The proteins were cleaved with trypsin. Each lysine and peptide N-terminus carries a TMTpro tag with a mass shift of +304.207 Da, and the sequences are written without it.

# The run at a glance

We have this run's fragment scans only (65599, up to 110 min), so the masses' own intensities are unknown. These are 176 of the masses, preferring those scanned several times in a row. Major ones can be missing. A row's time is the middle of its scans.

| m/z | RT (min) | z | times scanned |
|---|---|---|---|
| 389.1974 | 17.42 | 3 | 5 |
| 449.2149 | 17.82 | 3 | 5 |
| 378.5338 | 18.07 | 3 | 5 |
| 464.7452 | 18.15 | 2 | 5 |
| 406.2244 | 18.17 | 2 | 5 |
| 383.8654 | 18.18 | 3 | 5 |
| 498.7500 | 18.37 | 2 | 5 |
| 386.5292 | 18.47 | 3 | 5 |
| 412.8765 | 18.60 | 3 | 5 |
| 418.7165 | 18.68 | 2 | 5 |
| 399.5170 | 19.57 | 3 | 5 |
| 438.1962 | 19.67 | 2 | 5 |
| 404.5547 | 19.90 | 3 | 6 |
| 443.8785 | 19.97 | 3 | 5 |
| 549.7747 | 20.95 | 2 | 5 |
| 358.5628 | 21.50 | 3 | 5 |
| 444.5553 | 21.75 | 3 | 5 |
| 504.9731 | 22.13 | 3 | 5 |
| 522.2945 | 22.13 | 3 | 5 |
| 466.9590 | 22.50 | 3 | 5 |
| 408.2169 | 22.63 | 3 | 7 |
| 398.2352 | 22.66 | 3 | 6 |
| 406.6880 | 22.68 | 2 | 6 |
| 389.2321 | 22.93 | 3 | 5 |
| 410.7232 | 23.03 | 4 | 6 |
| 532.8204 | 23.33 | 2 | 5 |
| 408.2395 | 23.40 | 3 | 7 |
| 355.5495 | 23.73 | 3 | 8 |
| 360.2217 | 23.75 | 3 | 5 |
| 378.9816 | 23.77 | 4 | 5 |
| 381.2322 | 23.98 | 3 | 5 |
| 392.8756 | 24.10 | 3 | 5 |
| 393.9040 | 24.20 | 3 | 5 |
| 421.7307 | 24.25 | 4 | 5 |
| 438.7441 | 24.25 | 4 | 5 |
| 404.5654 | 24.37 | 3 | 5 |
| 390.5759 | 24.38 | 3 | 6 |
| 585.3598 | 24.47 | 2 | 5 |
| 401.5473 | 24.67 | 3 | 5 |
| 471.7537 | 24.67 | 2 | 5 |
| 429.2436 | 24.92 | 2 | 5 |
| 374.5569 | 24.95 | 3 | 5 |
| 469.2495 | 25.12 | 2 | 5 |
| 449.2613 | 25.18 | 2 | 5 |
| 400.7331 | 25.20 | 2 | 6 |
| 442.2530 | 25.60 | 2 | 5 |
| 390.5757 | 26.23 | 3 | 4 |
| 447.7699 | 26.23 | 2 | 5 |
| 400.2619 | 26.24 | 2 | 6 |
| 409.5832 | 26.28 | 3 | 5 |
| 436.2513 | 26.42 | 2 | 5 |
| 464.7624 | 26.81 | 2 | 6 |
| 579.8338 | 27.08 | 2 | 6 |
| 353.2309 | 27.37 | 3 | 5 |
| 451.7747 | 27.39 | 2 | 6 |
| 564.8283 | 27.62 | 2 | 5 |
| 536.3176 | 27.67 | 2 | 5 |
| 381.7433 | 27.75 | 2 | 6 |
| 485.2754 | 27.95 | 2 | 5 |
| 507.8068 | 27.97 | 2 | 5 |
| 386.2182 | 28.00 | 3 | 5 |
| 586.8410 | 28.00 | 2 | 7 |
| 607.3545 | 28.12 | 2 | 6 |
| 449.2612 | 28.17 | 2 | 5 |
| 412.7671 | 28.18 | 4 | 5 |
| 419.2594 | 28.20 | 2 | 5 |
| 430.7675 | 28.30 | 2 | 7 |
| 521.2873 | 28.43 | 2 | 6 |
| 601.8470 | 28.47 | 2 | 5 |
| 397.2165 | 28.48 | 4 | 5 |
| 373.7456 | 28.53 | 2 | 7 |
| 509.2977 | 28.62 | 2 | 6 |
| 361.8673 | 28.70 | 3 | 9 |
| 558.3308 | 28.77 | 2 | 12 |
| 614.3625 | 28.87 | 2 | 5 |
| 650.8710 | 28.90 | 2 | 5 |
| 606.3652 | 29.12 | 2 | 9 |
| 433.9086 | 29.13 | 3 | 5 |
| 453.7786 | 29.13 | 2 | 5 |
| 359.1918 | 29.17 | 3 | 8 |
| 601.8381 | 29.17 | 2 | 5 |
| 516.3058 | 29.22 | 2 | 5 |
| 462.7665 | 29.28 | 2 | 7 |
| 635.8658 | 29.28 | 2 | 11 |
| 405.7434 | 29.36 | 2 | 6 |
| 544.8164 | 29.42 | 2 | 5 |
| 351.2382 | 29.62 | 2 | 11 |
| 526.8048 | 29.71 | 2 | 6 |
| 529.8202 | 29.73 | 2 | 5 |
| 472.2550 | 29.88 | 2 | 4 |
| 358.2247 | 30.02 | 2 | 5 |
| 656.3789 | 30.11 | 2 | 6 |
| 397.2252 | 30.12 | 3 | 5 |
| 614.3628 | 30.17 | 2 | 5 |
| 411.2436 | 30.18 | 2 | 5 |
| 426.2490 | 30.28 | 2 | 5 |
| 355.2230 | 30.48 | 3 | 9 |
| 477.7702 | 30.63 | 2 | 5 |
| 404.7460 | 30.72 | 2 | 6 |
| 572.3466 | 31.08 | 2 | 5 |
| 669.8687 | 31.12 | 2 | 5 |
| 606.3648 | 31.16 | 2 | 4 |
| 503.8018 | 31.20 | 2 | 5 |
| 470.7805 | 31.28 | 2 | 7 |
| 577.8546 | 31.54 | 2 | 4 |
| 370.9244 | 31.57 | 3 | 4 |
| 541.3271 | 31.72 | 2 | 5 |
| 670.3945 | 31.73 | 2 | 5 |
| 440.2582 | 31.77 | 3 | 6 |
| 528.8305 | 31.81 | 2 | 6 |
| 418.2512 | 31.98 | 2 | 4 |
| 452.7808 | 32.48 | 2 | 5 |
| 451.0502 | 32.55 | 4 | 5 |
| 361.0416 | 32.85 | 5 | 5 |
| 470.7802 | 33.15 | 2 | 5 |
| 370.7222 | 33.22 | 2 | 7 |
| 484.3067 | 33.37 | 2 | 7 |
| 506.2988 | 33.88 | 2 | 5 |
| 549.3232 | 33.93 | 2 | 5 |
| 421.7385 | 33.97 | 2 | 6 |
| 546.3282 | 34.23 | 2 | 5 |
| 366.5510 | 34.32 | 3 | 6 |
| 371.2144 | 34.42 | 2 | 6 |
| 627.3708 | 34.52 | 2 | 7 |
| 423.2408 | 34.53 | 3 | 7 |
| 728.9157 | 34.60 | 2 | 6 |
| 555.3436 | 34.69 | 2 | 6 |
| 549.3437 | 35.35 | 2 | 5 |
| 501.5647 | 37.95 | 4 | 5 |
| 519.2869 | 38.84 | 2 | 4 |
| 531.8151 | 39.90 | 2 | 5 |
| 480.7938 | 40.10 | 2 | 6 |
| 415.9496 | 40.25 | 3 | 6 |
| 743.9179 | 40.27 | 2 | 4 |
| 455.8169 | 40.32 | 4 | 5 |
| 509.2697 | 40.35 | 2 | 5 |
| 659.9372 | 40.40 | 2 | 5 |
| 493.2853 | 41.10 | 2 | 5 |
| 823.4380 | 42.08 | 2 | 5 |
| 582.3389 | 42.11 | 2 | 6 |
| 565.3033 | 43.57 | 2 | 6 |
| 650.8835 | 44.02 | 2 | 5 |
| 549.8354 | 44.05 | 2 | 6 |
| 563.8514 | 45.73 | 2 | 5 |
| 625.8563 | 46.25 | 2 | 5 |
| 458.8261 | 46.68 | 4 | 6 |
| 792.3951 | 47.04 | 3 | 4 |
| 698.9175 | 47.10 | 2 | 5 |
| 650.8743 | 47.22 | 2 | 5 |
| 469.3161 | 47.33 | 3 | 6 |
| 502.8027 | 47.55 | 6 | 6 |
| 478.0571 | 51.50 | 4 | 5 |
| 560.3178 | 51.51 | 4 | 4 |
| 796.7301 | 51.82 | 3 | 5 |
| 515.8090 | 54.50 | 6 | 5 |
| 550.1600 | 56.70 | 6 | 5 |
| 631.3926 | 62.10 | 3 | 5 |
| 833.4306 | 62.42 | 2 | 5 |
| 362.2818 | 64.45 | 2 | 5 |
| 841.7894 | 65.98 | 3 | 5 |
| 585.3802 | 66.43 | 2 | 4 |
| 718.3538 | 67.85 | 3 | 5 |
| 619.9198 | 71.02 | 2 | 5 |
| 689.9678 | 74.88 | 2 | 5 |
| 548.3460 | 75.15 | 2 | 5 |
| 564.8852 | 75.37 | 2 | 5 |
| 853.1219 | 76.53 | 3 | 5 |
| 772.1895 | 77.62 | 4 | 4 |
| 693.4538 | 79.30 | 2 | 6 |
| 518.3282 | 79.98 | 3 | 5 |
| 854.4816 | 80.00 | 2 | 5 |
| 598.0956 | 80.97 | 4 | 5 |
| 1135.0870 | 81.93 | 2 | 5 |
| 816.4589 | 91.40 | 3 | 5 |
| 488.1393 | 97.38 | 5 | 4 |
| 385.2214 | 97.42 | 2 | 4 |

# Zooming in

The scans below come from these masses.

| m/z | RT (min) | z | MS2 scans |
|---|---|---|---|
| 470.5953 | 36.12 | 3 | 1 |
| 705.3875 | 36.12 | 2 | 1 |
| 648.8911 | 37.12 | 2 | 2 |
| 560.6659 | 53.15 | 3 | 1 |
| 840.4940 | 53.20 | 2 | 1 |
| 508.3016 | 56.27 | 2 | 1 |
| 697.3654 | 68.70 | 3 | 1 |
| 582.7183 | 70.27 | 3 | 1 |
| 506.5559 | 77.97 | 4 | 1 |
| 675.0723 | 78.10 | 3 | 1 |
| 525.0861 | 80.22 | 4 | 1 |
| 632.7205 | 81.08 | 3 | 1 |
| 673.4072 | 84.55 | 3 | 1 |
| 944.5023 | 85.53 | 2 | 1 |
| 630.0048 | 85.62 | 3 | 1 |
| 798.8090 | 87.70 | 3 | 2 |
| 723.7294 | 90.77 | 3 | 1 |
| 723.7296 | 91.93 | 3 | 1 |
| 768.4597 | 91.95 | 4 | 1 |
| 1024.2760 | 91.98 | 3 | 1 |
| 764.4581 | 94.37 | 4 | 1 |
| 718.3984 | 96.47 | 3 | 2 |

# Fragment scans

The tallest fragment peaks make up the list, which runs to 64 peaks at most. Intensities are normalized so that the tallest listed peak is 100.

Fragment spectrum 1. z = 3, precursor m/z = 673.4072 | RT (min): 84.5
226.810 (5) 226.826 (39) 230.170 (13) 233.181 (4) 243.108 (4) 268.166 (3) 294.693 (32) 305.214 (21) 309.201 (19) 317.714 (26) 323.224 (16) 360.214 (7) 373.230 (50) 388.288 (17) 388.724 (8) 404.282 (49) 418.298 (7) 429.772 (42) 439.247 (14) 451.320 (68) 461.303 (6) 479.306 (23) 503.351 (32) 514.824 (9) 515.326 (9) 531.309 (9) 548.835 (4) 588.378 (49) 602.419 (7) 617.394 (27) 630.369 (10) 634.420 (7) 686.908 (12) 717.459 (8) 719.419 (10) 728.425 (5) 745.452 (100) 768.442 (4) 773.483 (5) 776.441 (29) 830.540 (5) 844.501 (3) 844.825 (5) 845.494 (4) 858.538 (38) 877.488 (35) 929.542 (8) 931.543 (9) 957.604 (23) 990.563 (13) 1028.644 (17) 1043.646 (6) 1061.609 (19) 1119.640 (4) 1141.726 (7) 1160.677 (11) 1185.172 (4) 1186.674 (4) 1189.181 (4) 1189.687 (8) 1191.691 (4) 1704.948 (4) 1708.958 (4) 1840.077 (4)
Ion assignments:
y1	451.320
y2	588.378
y2²⁺	294.693
y3	719.419
y3²⁺	360.214
y4	776.441
y4²⁺	388.724
y5	877.488
y5²⁺	439.247
y6	990.563
y7	1061.609
y7²⁺	531.309
y8	1160.677
b1	404.282
b2	503.351
b3	617.394
b4	745.452
b5	858.538
b6	957.604
b7	1028.644
b8	1141.726
b4-NH3	728.425
a4	717.459
a5	830.540
int(NQ)	243.108
tag ion	305.214
Peptide call: VVNQLVALTGMHK (very strong, 99%)

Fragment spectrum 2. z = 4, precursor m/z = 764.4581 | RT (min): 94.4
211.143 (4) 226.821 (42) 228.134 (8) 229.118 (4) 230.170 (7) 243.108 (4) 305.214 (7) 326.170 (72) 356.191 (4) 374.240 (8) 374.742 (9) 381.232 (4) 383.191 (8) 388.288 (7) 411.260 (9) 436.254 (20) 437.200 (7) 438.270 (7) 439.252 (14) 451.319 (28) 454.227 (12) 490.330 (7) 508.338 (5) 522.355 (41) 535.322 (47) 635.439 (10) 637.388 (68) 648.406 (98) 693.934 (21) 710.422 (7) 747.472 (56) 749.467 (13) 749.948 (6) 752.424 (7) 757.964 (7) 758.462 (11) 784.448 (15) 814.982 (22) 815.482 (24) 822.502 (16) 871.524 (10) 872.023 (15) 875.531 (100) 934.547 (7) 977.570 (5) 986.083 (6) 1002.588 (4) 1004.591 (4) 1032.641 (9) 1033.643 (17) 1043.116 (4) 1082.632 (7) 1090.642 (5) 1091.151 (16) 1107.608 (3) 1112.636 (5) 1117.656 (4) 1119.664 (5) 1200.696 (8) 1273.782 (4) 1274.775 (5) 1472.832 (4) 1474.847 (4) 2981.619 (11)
Ion assignments:
y1	451.319
y2	522.355
y3	637.388
y4	784.448
y6	1273.782
y7²⁺	693.934
y8²⁺	757.964
y9²⁺	814.982
y10²⁺	871.524
y14²⁺	1090.642
b1	436.254
b2	535.322
b3	648.406
b4	747.472
b5	875.531
b8	1200.696
int(PL)	211.143
int(VQ)	228.134
int(LD)	229.118
int(NQ)	243.108
int(PLD)	326.170
int(LNQ)	356.191
int(IVQP)	438.270
int(PLDL)	439.252
int(QPLD)	454.227
int(GK)	490.330
int(GKFD)	752.424
tag ion	305.214
y8²⁺ iso1	758.462
y9²⁺ iso1	815.482
y10²⁺ iso1	872.023
y6 iso1	1274.775
Peptide call: MVIVQPLDLLNQIGKFDAK (very strong, 99%)

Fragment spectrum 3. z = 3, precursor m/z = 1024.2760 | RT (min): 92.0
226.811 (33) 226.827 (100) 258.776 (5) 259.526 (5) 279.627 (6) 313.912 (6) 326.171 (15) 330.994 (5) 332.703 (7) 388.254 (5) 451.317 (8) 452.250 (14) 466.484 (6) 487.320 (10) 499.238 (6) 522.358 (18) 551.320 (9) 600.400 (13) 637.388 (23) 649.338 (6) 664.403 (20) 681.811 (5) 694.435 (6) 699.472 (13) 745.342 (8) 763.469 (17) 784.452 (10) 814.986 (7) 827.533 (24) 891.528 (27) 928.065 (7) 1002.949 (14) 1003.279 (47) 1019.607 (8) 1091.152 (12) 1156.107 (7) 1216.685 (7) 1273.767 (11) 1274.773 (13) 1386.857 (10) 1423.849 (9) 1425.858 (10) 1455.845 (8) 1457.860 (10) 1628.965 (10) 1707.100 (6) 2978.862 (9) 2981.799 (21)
Relative to scan 2, the neutral mass is about 16.00 Da heavier. Shared peaks include that scan's y1, y2, y3, y4, y6 and y9²⁺. Moved by the same mass: scan 2's b1 to 452.250, b2 to 551.320, b3 to 664.403, b4 to 763.469, b5 to 891.528.
Ion assignments:
y1	451.317
y2	522.358
y3	637.388
y4	784.452
y6	1273.767
y7	1386.857
y9	1628.965
y9²⁺	814.986
y11²⁺	928.065
b1	452.250
b2	551.320
b3	664.403
b4	763.469
b5	891.528
b8	1216.685
b2-CH4SO	487.320
b3-CH4SO	600.400
b4-CH4SO	699.472
b5-CH4SO	827.533
p-CH4SO³⁺	1002.949
int(PLD)	326.171
p-CH4SO³⁺ iso1	1003.279
y6 iso1	1274.773
Peptide call: M[Oxidation]VIVQPLDLLNQIGKFDAK (very strong, 99%)

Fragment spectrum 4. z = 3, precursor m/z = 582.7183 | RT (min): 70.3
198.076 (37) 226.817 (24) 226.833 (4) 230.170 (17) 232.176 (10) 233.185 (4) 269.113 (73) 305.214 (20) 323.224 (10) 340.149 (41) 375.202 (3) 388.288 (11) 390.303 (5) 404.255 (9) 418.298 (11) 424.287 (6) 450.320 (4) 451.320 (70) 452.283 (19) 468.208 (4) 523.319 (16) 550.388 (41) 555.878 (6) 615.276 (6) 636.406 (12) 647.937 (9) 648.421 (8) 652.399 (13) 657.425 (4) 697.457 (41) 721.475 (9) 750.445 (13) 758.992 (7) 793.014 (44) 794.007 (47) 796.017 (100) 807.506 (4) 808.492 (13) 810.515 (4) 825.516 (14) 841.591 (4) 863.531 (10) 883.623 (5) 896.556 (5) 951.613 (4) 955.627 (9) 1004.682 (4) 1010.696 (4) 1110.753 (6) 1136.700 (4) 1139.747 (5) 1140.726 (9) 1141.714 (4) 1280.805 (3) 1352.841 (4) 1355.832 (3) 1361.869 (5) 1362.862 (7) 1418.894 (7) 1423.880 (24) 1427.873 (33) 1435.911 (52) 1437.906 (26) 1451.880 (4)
Ion assignments:
y1	451.320
y2	883.623
y4	1110.753
y4²⁺	555.878
y6²⁺	647.937
b1	452.283
b2	523.319
b3	636.406
b4	750.445
b5	863.531
b6²⁺	648.421
a1	424.287
tag ion	305.214
Peptide call: FAINLKK (very strong, 99%)

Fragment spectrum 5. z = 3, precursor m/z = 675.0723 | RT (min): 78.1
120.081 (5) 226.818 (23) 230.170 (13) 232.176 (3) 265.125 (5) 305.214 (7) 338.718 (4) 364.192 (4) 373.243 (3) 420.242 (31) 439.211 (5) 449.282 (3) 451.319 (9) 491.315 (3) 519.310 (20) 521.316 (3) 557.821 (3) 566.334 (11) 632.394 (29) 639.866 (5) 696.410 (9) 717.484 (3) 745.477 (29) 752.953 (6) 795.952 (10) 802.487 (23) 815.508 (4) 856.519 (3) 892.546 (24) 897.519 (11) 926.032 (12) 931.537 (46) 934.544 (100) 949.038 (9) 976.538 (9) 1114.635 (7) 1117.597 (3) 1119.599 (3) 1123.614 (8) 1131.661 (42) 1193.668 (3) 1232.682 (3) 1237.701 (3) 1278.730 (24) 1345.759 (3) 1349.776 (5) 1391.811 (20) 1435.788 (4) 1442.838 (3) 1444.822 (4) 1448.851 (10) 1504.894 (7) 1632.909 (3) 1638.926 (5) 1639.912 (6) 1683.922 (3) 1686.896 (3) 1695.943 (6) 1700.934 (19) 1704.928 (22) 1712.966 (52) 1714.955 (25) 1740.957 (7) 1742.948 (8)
Ion assignments:
y1	451.319
y3²⁺	338.718
y7	1131.661
y7²⁺	566.334
y8	1278.730
y8²⁺	639.866
y9	1391.811
y9²⁺	696.410
y10	1504.894
y10²⁺	752.953
y11²⁺	802.487
b1	420.242
b2	519.310
b3	632.394
b4	745.477
b5	892.546
b10	1444.822
y4-NH3	815.508
y7-NH3	1114.635
y7-NH3²⁺	557.821
a2	491.315
a4	717.484
imm. F	120.081
tag ion	305.214
Peptide call: DVILFPAMRPQK (very strong, 99%)

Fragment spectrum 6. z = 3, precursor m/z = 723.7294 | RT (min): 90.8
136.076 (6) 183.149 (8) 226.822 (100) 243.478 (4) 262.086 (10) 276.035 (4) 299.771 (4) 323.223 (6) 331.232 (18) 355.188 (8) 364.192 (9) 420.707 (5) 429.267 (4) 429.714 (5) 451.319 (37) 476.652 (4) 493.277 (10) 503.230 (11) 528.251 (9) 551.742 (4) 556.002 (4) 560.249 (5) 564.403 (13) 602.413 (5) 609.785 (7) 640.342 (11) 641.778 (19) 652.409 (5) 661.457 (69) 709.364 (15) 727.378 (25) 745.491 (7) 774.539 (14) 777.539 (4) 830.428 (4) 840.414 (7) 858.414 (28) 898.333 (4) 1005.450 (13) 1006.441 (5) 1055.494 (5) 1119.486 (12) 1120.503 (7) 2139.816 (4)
Ion assignments:
y1	451.319
y2	564.403
y3	661.457
y3²⁺	331.232
y4	774.539
b2	493.277
b3	640.342
b4	727.378
b5	858.414
b6	1005.450
b7	1119.486
b4-H2O	709.364
b5-H2O	840.414
b7-CH4SO	1055.494
int(M[Oxidation]N)	262.086
imm. Y	136.076
Peptide call: GMFSMM[Oxidation]NYLLPLK (very strong, 99%)

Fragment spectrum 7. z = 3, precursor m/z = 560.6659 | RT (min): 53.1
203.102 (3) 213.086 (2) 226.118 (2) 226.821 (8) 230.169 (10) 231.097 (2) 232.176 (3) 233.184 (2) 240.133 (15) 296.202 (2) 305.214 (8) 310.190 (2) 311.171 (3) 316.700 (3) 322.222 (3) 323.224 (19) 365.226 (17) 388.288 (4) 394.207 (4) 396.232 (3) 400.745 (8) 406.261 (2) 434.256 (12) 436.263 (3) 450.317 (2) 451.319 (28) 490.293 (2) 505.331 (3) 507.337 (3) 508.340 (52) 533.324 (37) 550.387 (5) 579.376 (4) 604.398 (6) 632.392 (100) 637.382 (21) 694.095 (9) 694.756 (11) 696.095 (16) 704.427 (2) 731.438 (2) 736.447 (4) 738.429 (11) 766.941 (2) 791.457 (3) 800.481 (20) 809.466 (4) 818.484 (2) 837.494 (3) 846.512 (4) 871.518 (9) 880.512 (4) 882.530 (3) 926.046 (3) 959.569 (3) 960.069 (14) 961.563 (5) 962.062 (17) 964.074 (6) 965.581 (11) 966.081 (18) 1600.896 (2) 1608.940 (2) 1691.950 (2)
Ion assignments:
y1	451.319
y2	508.340
y3	637.382
y4	738.429
y5	809.466
y6	880.512
b1	434.256
b2	533.324
b3	632.392
b5	800.481
b6	871.518
y3-H2O²⁺	310.190
y5-H2O	791.457
y5-H2O²⁺	396.232
a1	406.261
a2	505.331
a3	604.398
int(TE-CO)	203.102
int(TE-H2O)	213.086
int(TE)	231.097
int(PAA)	240.133
int(PAAA)	311.171
tag ion	305.214
Peptide call: EVVPAAATEGK (very strong, 99%)

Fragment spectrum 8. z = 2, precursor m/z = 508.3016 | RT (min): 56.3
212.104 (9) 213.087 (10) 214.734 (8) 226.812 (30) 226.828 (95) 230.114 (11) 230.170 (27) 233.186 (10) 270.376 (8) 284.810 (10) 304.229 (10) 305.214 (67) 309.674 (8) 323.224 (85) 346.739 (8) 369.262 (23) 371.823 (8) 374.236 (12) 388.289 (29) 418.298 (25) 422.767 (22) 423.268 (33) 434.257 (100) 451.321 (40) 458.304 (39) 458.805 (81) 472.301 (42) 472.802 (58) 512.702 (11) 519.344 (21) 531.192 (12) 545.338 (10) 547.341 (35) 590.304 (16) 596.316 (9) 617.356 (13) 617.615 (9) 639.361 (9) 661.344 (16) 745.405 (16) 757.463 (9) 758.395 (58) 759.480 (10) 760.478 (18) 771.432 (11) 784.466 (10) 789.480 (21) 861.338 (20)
Ion assignments: -
Peptide call: unassigned

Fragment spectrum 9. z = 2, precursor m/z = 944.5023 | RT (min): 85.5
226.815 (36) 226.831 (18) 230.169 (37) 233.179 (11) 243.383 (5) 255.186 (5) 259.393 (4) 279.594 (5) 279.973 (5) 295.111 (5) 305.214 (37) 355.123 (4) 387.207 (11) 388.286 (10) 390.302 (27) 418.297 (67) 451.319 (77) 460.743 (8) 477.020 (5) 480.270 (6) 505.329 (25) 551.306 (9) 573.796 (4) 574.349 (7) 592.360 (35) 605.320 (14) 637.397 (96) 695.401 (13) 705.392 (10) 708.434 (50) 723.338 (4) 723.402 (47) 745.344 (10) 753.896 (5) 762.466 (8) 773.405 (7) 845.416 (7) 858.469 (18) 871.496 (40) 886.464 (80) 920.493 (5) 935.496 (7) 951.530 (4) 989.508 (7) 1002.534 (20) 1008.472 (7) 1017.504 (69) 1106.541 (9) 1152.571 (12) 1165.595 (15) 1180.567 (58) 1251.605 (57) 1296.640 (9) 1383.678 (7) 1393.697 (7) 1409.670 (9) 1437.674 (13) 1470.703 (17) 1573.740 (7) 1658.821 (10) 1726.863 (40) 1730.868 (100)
Ion assignments:
y1	451.319
y2	637.397
y3	708.434
y4	871.496
y5	1002.534
y6	1165.595
y7	1296.640
y8	1383.678
y9	1470.703
b1	418.297
b2	505.329
b3	592.360
b4	723.402
b5	886.464
b6	1017.504
b7	1180.567
b8	1251.605
b9	1437.674
b3-H2O	574.349
b4-H2O	705.392
a1	390.302
a4	695.401
a5	858.469
a6	989.508
a7	1152.571
p-H2O²⁺	935.496
int(MY)	295.111
tag ion	305.214
Peptide call: LSSMYMYAWK (very strong, 99%)

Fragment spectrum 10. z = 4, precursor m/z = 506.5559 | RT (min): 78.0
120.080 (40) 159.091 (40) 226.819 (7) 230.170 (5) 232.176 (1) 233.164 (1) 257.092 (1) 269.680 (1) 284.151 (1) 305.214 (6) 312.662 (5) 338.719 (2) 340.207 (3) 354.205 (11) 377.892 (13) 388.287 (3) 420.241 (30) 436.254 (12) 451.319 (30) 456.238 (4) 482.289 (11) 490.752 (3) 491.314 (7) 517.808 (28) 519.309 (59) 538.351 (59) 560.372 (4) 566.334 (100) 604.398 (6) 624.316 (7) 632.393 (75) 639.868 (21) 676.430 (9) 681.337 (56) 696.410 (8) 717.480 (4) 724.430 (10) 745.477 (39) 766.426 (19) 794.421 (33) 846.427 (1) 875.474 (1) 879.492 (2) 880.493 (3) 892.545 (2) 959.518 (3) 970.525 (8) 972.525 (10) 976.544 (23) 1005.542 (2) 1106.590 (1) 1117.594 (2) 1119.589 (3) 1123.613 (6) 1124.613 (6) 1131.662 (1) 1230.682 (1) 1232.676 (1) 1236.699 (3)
Same neutral mass as scan 5, in a different charge state and at about the same time. Shared peaks include scan 5's b4, b5, y1, y3²⁺, y7, y7²⁺, y8²⁺ and y9²⁺.
Ion assignments:
y1	451.319
y3	676.430
y3²⁺	338.719
y5²⁺	482.289
y6²⁺	517.808
y7	1131.662
y7²⁺	566.334
y7³⁺	377.892
y8²⁺	639.868
y9²⁺	696.410
b1	420.241
b2	519.309
b3	632.393
b4	745.477
b5	892.545
a2	491.314
a3	604.398
a4	717.480
int(PAMR)	456.238
imm. F	120.080
tag ion	305.214
Peptide call: DVILFPAMRPQK (very strong, 99%)
Another precursor seems to contribute: MMGGLWSK (3+, m/z 506.62): y2 538.351, b3 624.316, b4 681.337, y3 724.430, b5 794.421

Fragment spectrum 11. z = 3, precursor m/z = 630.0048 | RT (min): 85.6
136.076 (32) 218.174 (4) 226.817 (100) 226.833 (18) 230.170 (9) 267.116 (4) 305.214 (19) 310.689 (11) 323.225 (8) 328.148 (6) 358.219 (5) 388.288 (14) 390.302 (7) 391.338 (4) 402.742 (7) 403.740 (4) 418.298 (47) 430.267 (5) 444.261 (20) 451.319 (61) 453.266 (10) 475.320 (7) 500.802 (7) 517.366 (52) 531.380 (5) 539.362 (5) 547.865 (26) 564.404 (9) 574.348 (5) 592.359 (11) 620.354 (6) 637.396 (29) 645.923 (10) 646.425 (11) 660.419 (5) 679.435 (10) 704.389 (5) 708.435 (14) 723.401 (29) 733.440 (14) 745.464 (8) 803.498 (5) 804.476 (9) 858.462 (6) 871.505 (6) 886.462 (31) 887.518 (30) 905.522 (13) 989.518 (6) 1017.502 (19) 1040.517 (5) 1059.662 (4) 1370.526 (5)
Same neutral mass as scan 9, in a different charge state and at about the same time. Shared peaks include scan 9's b3, b4, b5, b6, y1, y2, y3 and y4.
Ion assignments:
y1	451.319
y2	637.396
y3	708.435
y4	871.505
b1	418.298
b3	592.359
b4	723.401
b5	886.462
b6	1017.502
y2-NH3²⁺	310.689
b3-H2O	574.348
a1	390.302
imm. Y	136.076
tag ion	305.214
Peptide call: LSSMYMYAWK (very strong, 99%)

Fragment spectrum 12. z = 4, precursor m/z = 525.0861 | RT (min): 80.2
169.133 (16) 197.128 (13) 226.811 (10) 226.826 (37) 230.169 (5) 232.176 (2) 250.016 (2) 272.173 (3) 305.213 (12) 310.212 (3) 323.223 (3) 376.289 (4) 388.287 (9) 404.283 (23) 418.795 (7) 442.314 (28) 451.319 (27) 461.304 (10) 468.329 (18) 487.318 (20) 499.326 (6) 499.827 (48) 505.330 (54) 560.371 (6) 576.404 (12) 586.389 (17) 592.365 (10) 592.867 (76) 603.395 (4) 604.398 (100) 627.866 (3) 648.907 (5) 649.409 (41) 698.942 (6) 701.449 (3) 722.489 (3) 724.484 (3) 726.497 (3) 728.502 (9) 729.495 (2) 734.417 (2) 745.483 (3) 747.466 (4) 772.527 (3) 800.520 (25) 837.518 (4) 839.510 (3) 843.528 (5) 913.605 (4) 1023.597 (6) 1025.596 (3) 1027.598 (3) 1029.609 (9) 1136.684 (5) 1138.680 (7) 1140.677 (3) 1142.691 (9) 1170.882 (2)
Ion assignments:
y1	451.319
y2²⁺	442.314
y3²⁺	499.827
y4²⁺	592.867
y5²⁺	649.409
y6²⁺	698.942
y7²⁺	747.466
b1	404.283
b2	505.330
b3	604.398
b4	701.449
b5	800.520
b6	913.605
b2-H2O	487.318
b3-H2O	586.389
a1	376.289
a3	576.404
a5	772.527
int(VP-CO)	169.133
int(VP)	197.128
int(PVL)	310.212
int(WDK)	734.417
tag ion	305.213
Peptide call: VTVPVLWDKK (very strong, 99%)

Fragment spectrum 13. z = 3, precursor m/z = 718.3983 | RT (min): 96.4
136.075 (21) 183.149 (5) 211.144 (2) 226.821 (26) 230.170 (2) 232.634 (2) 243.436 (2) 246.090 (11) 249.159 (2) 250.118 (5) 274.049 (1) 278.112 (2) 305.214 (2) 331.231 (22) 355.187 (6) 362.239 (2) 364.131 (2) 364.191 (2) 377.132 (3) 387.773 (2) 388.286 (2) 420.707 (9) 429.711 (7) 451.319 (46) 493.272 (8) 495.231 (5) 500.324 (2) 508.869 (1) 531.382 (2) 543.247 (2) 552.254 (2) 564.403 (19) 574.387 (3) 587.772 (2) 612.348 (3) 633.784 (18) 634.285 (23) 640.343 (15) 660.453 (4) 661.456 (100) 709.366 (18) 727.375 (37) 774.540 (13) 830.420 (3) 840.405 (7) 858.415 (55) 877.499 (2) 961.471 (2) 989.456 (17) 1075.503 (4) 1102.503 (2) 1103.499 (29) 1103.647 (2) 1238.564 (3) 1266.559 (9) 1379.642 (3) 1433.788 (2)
Relative to scan 6, this peptide measures about 15.99 Da lighter. Recurring here: scan 6's b3, b4, b5, y1, y2, y3, y3²⁺ and y4. Shifted by that mass: scan 6's b6 to 989.456, b7 to 1103.499.
Ion assignments:
y1	451.319
y2	564.403
y3	661.456
y3²⁺	331.231
y4	774.540
y4²⁺	387.773
b1	362.239
b2	493.272
b3	640.343
b4	727.375
b5	858.415
b6	989.456
b7	1103.499
b8	1266.559
b9	1379.642
b4-H2O	709.366
b5-H2O	840.405
a3	612.348
a5	830.420
a7	1075.503
a8	1238.564
int(LP-CO)	183.149
int(LP)	211.144
int(MN)	246.090
int(NY-CO)	250.118
int(NY)	278.112
int(MMN)	377.132
imm. Y	136.075
tag ion	305.214
Peptide call: GMFSMMNYLLPLK (very strong, 99%)

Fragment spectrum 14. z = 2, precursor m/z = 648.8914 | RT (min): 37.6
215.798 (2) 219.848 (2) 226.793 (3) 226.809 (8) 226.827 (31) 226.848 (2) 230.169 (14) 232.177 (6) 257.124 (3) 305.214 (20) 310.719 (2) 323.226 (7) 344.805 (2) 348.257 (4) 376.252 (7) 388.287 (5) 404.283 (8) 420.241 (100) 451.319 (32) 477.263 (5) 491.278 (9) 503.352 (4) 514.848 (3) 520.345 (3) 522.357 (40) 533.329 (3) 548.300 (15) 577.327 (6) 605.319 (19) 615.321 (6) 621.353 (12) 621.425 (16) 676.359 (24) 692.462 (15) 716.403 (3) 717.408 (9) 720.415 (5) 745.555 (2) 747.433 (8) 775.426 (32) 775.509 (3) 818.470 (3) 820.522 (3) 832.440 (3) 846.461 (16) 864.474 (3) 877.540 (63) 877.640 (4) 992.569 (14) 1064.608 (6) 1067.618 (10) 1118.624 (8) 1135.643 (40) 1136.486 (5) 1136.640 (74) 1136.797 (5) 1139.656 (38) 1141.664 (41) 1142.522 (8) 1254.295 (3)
Ion assignments:
y1	451.319
y2	522.357
y3	621.425
y4	692.462
y5	820.522
y6	877.540
b1	420.241
b2	477.263
b3	605.319
b4	676.359
b5	775.426
b6	846.461
a3	577.327
a5	747.433
a6	818.470
int(GQA)	257.124
tag ion	305.214
Peptide call: N[Deamidated]GQAVAK (very strong, 99%)

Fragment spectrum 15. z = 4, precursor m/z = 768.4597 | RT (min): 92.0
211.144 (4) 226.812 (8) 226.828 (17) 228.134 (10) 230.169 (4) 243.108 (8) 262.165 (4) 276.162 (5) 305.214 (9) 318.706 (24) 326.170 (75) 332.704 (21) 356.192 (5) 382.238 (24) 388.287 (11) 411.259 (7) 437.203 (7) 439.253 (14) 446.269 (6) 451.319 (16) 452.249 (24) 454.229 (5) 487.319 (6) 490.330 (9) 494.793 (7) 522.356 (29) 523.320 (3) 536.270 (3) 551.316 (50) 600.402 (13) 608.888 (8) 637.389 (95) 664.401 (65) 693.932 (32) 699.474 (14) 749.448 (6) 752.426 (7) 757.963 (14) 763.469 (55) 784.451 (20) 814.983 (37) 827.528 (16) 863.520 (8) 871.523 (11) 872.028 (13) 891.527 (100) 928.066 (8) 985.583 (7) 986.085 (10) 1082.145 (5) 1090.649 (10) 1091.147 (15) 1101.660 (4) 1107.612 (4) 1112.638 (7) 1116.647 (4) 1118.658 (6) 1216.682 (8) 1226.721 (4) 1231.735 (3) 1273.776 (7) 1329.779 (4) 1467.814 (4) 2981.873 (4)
Same neutral mass as scan 3, in a different charge state and at about the same time. Recurring here: that scan's b8, y1, y2, y3, y4, y6, y9²⁺ and y11²⁺.
Ion assignments:
y1	451.319
y2	522.356
y3	637.389
y4	784.451
y6	1273.776
y7²⁺	693.932
y8²⁺	757.963
y9²⁺	814.983
y10²⁺	871.523
y11²⁺	928.066
y12²⁺	985.583
y14²⁺	1090.649
b1	452.249
b2	551.316
b3	664.401
b4	763.469
b5	891.527
b7	1101.660
b8	1216.682
b9	1329.779
y8-NH3²⁺	749.448
y14-NH3²⁺	1082.145
b2-CH4SO	487.319
b3-CH4SO	600.402
b4-CH4SO	699.474
b5-CH4SO	827.528
a2	523.320
int(PL)	211.144
int(VQ)	228.134
int(NQ)	243.108
int(PLD)	326.170
int(LNQ)	356.192
int(PLDL)	439.253
int(QPLD)	454.229
int(GK)	490.330
int(GKFD)	752.426
tag ion	305.214
y10²⁺ iso1	872.028
y12²⁺ iso1	986.085
y14²⁺ iso1	1091.147
Peptide call: M[Oxidation]VIVQPLDLLNQIGKFDAK (very strong, 99%)

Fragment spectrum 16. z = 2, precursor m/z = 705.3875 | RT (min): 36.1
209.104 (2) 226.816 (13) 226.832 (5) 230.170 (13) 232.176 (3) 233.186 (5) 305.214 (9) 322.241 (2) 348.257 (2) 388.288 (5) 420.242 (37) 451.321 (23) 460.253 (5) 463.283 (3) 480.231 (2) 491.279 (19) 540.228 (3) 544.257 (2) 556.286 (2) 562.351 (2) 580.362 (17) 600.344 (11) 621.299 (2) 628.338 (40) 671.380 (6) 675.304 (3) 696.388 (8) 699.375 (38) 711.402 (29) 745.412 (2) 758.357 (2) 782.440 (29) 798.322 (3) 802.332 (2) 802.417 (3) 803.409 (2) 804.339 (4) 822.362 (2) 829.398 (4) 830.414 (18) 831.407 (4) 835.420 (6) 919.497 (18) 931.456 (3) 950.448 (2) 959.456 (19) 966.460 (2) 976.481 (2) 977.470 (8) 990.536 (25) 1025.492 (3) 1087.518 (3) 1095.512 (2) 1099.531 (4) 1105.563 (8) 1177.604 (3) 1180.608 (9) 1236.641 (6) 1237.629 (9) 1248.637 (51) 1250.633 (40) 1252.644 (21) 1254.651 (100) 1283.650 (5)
Ion assignments:
y1	451.321
y2	580.362
y3	711.402
y4	782.440
y5	919.497
y5²⁺	460.253
y6	990.536
b1	420.242
b2	491.279
b3	628.338
b4	699.375
b5	830.414
b6	959.456
b6²⁺	480.231
y2-H2O	562.351
a2	463.283
a3	600.344
a4	671.380
a5	802.417
a6	931.456
p-H2O²⁺	696.388
int(AH)	209.104
tag ion	305.214
Peptide call: DAHAMEK (very strong, 99%)

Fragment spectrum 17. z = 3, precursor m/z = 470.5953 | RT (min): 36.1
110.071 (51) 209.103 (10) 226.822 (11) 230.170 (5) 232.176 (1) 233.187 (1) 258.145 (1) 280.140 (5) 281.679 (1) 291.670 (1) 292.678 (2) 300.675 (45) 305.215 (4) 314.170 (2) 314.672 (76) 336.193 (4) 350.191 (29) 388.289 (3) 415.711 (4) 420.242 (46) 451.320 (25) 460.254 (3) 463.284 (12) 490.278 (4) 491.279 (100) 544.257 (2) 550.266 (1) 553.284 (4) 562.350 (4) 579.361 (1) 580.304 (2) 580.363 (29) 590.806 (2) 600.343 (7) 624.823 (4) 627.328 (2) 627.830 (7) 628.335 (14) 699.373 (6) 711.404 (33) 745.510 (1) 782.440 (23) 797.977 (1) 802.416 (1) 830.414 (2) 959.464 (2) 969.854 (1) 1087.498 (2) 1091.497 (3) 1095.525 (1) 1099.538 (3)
The same neutral mass as scan 16, at another charge and at about the same time. Recurring here: that scan's b4, b5, b6, y1, y2, y3, y4 and y5²⁺.
Ion assignments:
y1	451.320
y2	580.363
y3	711.404
y4	782.440
y5²⁺	460.254
b1	420.242
b2	491.279
b3	628.335
b3²⁺	314.672
b4	699.373
b4²⁺	350.191
b5	830.414
b5²⁺	415.711
b6	959.464
y2-H2O	562.350
y2-H2O²⁺	281.679
a2	463.284
a3	600.343
a5	802.416
int(AH)	209.103
int(AHA)	280.140
imm. H	110.071
tag ion	305.215
Peptide call: DAHAMEK (very strong, 99%)

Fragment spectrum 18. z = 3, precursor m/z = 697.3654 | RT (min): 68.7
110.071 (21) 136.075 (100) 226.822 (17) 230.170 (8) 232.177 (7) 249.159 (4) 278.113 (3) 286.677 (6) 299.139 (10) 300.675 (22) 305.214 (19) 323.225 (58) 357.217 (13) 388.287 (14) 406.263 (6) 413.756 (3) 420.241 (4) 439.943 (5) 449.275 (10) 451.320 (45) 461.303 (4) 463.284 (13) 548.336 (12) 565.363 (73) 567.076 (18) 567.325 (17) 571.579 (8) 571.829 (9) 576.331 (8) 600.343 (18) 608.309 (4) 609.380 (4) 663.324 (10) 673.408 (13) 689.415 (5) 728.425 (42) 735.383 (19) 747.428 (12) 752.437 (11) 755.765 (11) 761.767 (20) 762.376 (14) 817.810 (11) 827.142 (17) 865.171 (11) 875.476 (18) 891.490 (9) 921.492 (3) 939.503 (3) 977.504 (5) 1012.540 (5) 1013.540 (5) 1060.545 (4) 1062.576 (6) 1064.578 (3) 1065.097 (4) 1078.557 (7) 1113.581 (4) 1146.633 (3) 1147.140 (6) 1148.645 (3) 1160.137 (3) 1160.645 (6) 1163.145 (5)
Ion assignments:
y6	663.324
y8	875.476
y9	1012.540
y10	1113.581
b1	420.241
b4	735.383
b6	977.504
b7	1078.557
b8²⁺	608.309
b7-H2O	1060.545
imm. H	110.071
tag ion	305.214
y9 iso1	1013.540
Peptide call: DVTDIETHLVMSQAAR (weak, 60%)

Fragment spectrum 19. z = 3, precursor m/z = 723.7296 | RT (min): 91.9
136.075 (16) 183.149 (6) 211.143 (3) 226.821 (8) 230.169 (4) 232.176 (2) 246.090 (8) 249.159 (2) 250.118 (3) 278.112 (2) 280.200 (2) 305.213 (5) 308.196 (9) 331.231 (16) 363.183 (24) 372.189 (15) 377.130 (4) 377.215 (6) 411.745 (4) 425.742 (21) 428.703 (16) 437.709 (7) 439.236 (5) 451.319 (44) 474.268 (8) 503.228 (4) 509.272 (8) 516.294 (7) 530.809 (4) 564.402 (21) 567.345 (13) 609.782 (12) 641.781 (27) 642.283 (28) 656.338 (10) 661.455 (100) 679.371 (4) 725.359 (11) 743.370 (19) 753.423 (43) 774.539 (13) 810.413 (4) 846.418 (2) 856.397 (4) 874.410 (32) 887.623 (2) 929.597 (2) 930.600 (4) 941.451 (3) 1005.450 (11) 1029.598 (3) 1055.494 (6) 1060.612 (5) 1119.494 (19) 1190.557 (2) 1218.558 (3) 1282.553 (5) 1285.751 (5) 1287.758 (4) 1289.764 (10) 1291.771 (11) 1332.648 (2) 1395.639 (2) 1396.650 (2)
The same precursor as scan 6. A modification may sit on another residue here, which would move the fragments between the two sites. Recurring here: that scan's b6, b7, y1, y2, y3, y3²⁺ and y4.
Ion assignments:
y1	451.319
y2	564.402
y3	661.455
y3²⁺	331.231
y4	774.539
y5	887.623
b2	509.272
b3	656.338
b4	743.370
b5	874.410
b6	1005.450
b7	1119.494
b8	1282.553
b9	1395.639
b4-CH4SO	679.371
b4-H2O	725.359
b5-CH4SO	810.413
b5-H2O	856.397
b6-CH4SO	941.451
b7-CH4SO	1055.494
b8-CH4SO	1218.558
a5	846.418
int(LP-CO)	183.149
int(LP)	211.143
int(MN)	246.090
int(NY-CO)	250.118
int(NY)	278.112
int(MMN)	377.130
imm. Y	136.075
tag ion	305.213
b9 iso1	1396.650
Peptide call: GM[Oxidation]FSMMNYLLPLK (very strong, 99%)

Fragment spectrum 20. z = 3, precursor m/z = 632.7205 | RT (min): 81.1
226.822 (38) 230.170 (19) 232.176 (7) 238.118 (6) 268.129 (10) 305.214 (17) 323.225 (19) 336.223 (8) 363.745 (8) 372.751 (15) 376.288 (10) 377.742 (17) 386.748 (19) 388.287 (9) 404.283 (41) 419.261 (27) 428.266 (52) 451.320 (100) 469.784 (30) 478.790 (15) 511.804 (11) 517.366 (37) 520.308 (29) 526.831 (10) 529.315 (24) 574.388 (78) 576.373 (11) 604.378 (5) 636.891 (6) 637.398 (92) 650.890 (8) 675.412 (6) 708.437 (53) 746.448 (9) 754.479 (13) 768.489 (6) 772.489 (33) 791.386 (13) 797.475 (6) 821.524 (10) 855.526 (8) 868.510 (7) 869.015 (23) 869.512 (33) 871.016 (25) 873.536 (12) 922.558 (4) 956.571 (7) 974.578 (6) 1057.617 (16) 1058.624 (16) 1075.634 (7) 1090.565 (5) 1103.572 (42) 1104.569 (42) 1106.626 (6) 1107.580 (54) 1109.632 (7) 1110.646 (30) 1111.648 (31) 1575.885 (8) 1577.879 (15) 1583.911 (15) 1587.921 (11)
Ion assignments:
y1	451.320
y2	637.398
y3	708.437
y4	821.524
b1	404.283
b2	517.366
b3	574.388
b5	772.489
b6	873.536
b7	974.578
b8	1075.634
b5-H2O	754.479
b6-H2O	855.526
b7-H2O	956.571
b8-H2O	1057.617
a1	376.288
tag ion	305.214
b8-H2O iso1	1058.624
Peptide call: VLGPTTTTLAWK (very strong, 99%)

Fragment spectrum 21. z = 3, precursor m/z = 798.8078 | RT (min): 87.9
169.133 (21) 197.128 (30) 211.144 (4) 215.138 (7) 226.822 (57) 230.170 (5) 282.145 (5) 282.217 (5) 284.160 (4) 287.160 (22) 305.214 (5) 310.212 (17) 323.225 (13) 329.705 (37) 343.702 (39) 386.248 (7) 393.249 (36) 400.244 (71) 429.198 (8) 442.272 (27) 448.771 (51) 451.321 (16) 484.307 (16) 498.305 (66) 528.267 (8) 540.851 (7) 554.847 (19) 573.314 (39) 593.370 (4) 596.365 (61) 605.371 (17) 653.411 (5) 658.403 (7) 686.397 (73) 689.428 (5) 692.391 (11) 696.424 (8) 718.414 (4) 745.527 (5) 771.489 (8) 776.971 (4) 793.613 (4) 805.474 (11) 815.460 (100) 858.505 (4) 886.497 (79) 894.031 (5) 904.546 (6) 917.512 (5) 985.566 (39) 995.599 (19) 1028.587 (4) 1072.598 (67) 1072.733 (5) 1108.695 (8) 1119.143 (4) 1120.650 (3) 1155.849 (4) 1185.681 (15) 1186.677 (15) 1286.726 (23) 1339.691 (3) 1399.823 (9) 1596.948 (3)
Ion assignments:
y6	718.414
y7	815.460
y8	886.497
y9	985.566
y10	1072.598
y11	1185.681
y12	1286.726
y13	1399.823
b1	442.272
b2	573.314
b2²⁺	287.160
b3	686.397
b3²⁺	343.702
b4²⁺	400.244
b5²⁺	448.771
b6	995.599
b6²⁺	498.305
b7	1108.695
b7²⁺	554.847
b8²⁺	605.371
b8-H2O²⁺	596.365
b10-H2O²⁺	696.424
a3	658.403
int(PV-CO)	169.133
int(PV)	197.128
int(LP)	211.144
int(IT)	215.138
int(LPV)	310.212
int(PTTE)	429.198
int(PTTEV)	528.267
tag ion	305.214
y11 iso1	1186.677
Peptide call: HMILPVITLSVAPTTEVIR (very strong, 99%)

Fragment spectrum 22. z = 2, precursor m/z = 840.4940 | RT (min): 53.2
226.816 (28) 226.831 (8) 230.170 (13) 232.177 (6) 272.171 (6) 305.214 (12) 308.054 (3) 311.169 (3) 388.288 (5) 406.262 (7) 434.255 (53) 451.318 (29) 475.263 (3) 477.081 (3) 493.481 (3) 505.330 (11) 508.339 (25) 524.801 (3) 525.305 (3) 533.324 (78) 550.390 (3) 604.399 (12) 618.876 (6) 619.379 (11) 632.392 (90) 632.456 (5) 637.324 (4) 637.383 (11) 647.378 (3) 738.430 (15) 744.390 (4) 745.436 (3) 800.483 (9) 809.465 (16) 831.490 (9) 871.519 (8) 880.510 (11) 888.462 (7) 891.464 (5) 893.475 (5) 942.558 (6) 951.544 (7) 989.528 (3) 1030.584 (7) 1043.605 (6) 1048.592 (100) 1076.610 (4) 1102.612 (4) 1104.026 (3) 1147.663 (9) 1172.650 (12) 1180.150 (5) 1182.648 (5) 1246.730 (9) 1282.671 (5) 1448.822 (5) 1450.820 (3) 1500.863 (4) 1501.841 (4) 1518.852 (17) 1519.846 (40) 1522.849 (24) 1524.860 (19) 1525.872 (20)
The same neutral mass as scan 7, in a different charge state and at about the same time. The peaks in common include that scan's b5, b6, y1, y2, y3, y4, y5 and y6.
Ion assignments:
y1	451.318
y2	508.339
y3	637.383
y4	738.430
y5	809.465
y6	880.510
y7	951.544
y8	1048.592
y8²⁺	524.801
y9	1147.663
y10	1246.730
b1	434.255
b2	533.324
b3	632.392
b5	800.483
b6	871.519
b7	942.558
b8	1043.605
b9	1172.650
y3-H2O	619.379
y8-H2O	1030.584
a1	406.262
a2	505.330
a3	604.399
p-H2O²⁺	831.490
int(PAAA)	311.169
tag ion	305.214
y8²⁺ iso1	525.305
Peptide call: EVVPAAATEGK (very strong, 99%)

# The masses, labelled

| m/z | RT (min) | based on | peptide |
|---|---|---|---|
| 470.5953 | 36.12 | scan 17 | DAHAMEK |
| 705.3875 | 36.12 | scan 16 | DAHAMEK |
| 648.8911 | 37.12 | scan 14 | N[Deamidated]GQAVAK |
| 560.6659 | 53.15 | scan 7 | EVVPAAATEGK |
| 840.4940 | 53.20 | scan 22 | EVVPAAATEGK |
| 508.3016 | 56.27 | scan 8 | unassigned |
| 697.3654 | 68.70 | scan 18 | DVTDIETHLVMSQAAR (uncertain) |
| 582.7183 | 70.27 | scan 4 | FAINLKK |
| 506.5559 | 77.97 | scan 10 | DVILFPAMRPQK |
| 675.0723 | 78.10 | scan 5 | DVILFPAMRPQK |
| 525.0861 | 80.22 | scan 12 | VTVPVLWDKK |
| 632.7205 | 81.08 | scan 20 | VLGPTTTTLAWK |
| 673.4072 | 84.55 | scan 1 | VVNQLVALTGMHK |
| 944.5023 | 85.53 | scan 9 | LSSMYMYAWK |
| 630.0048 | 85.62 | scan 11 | LSSMYMYAWK |
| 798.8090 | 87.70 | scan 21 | HMILPVITLSVAPTTEVIR |
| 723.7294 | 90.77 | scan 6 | GMFSMM[Oxidation]NYLLPLK |
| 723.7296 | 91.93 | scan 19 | GM[Oxidation]FSMMNYLLPLK |
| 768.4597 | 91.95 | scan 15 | M[Oxidation]VIVQPLDLLNQIGKFDAK |
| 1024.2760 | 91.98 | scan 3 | M[Oxidation]VIVQPLDLLNQIGKFDAK |
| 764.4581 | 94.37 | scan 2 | MVIVQPLDLLNQIGKFDAK |
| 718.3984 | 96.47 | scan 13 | GMFSMMNYLLPLK |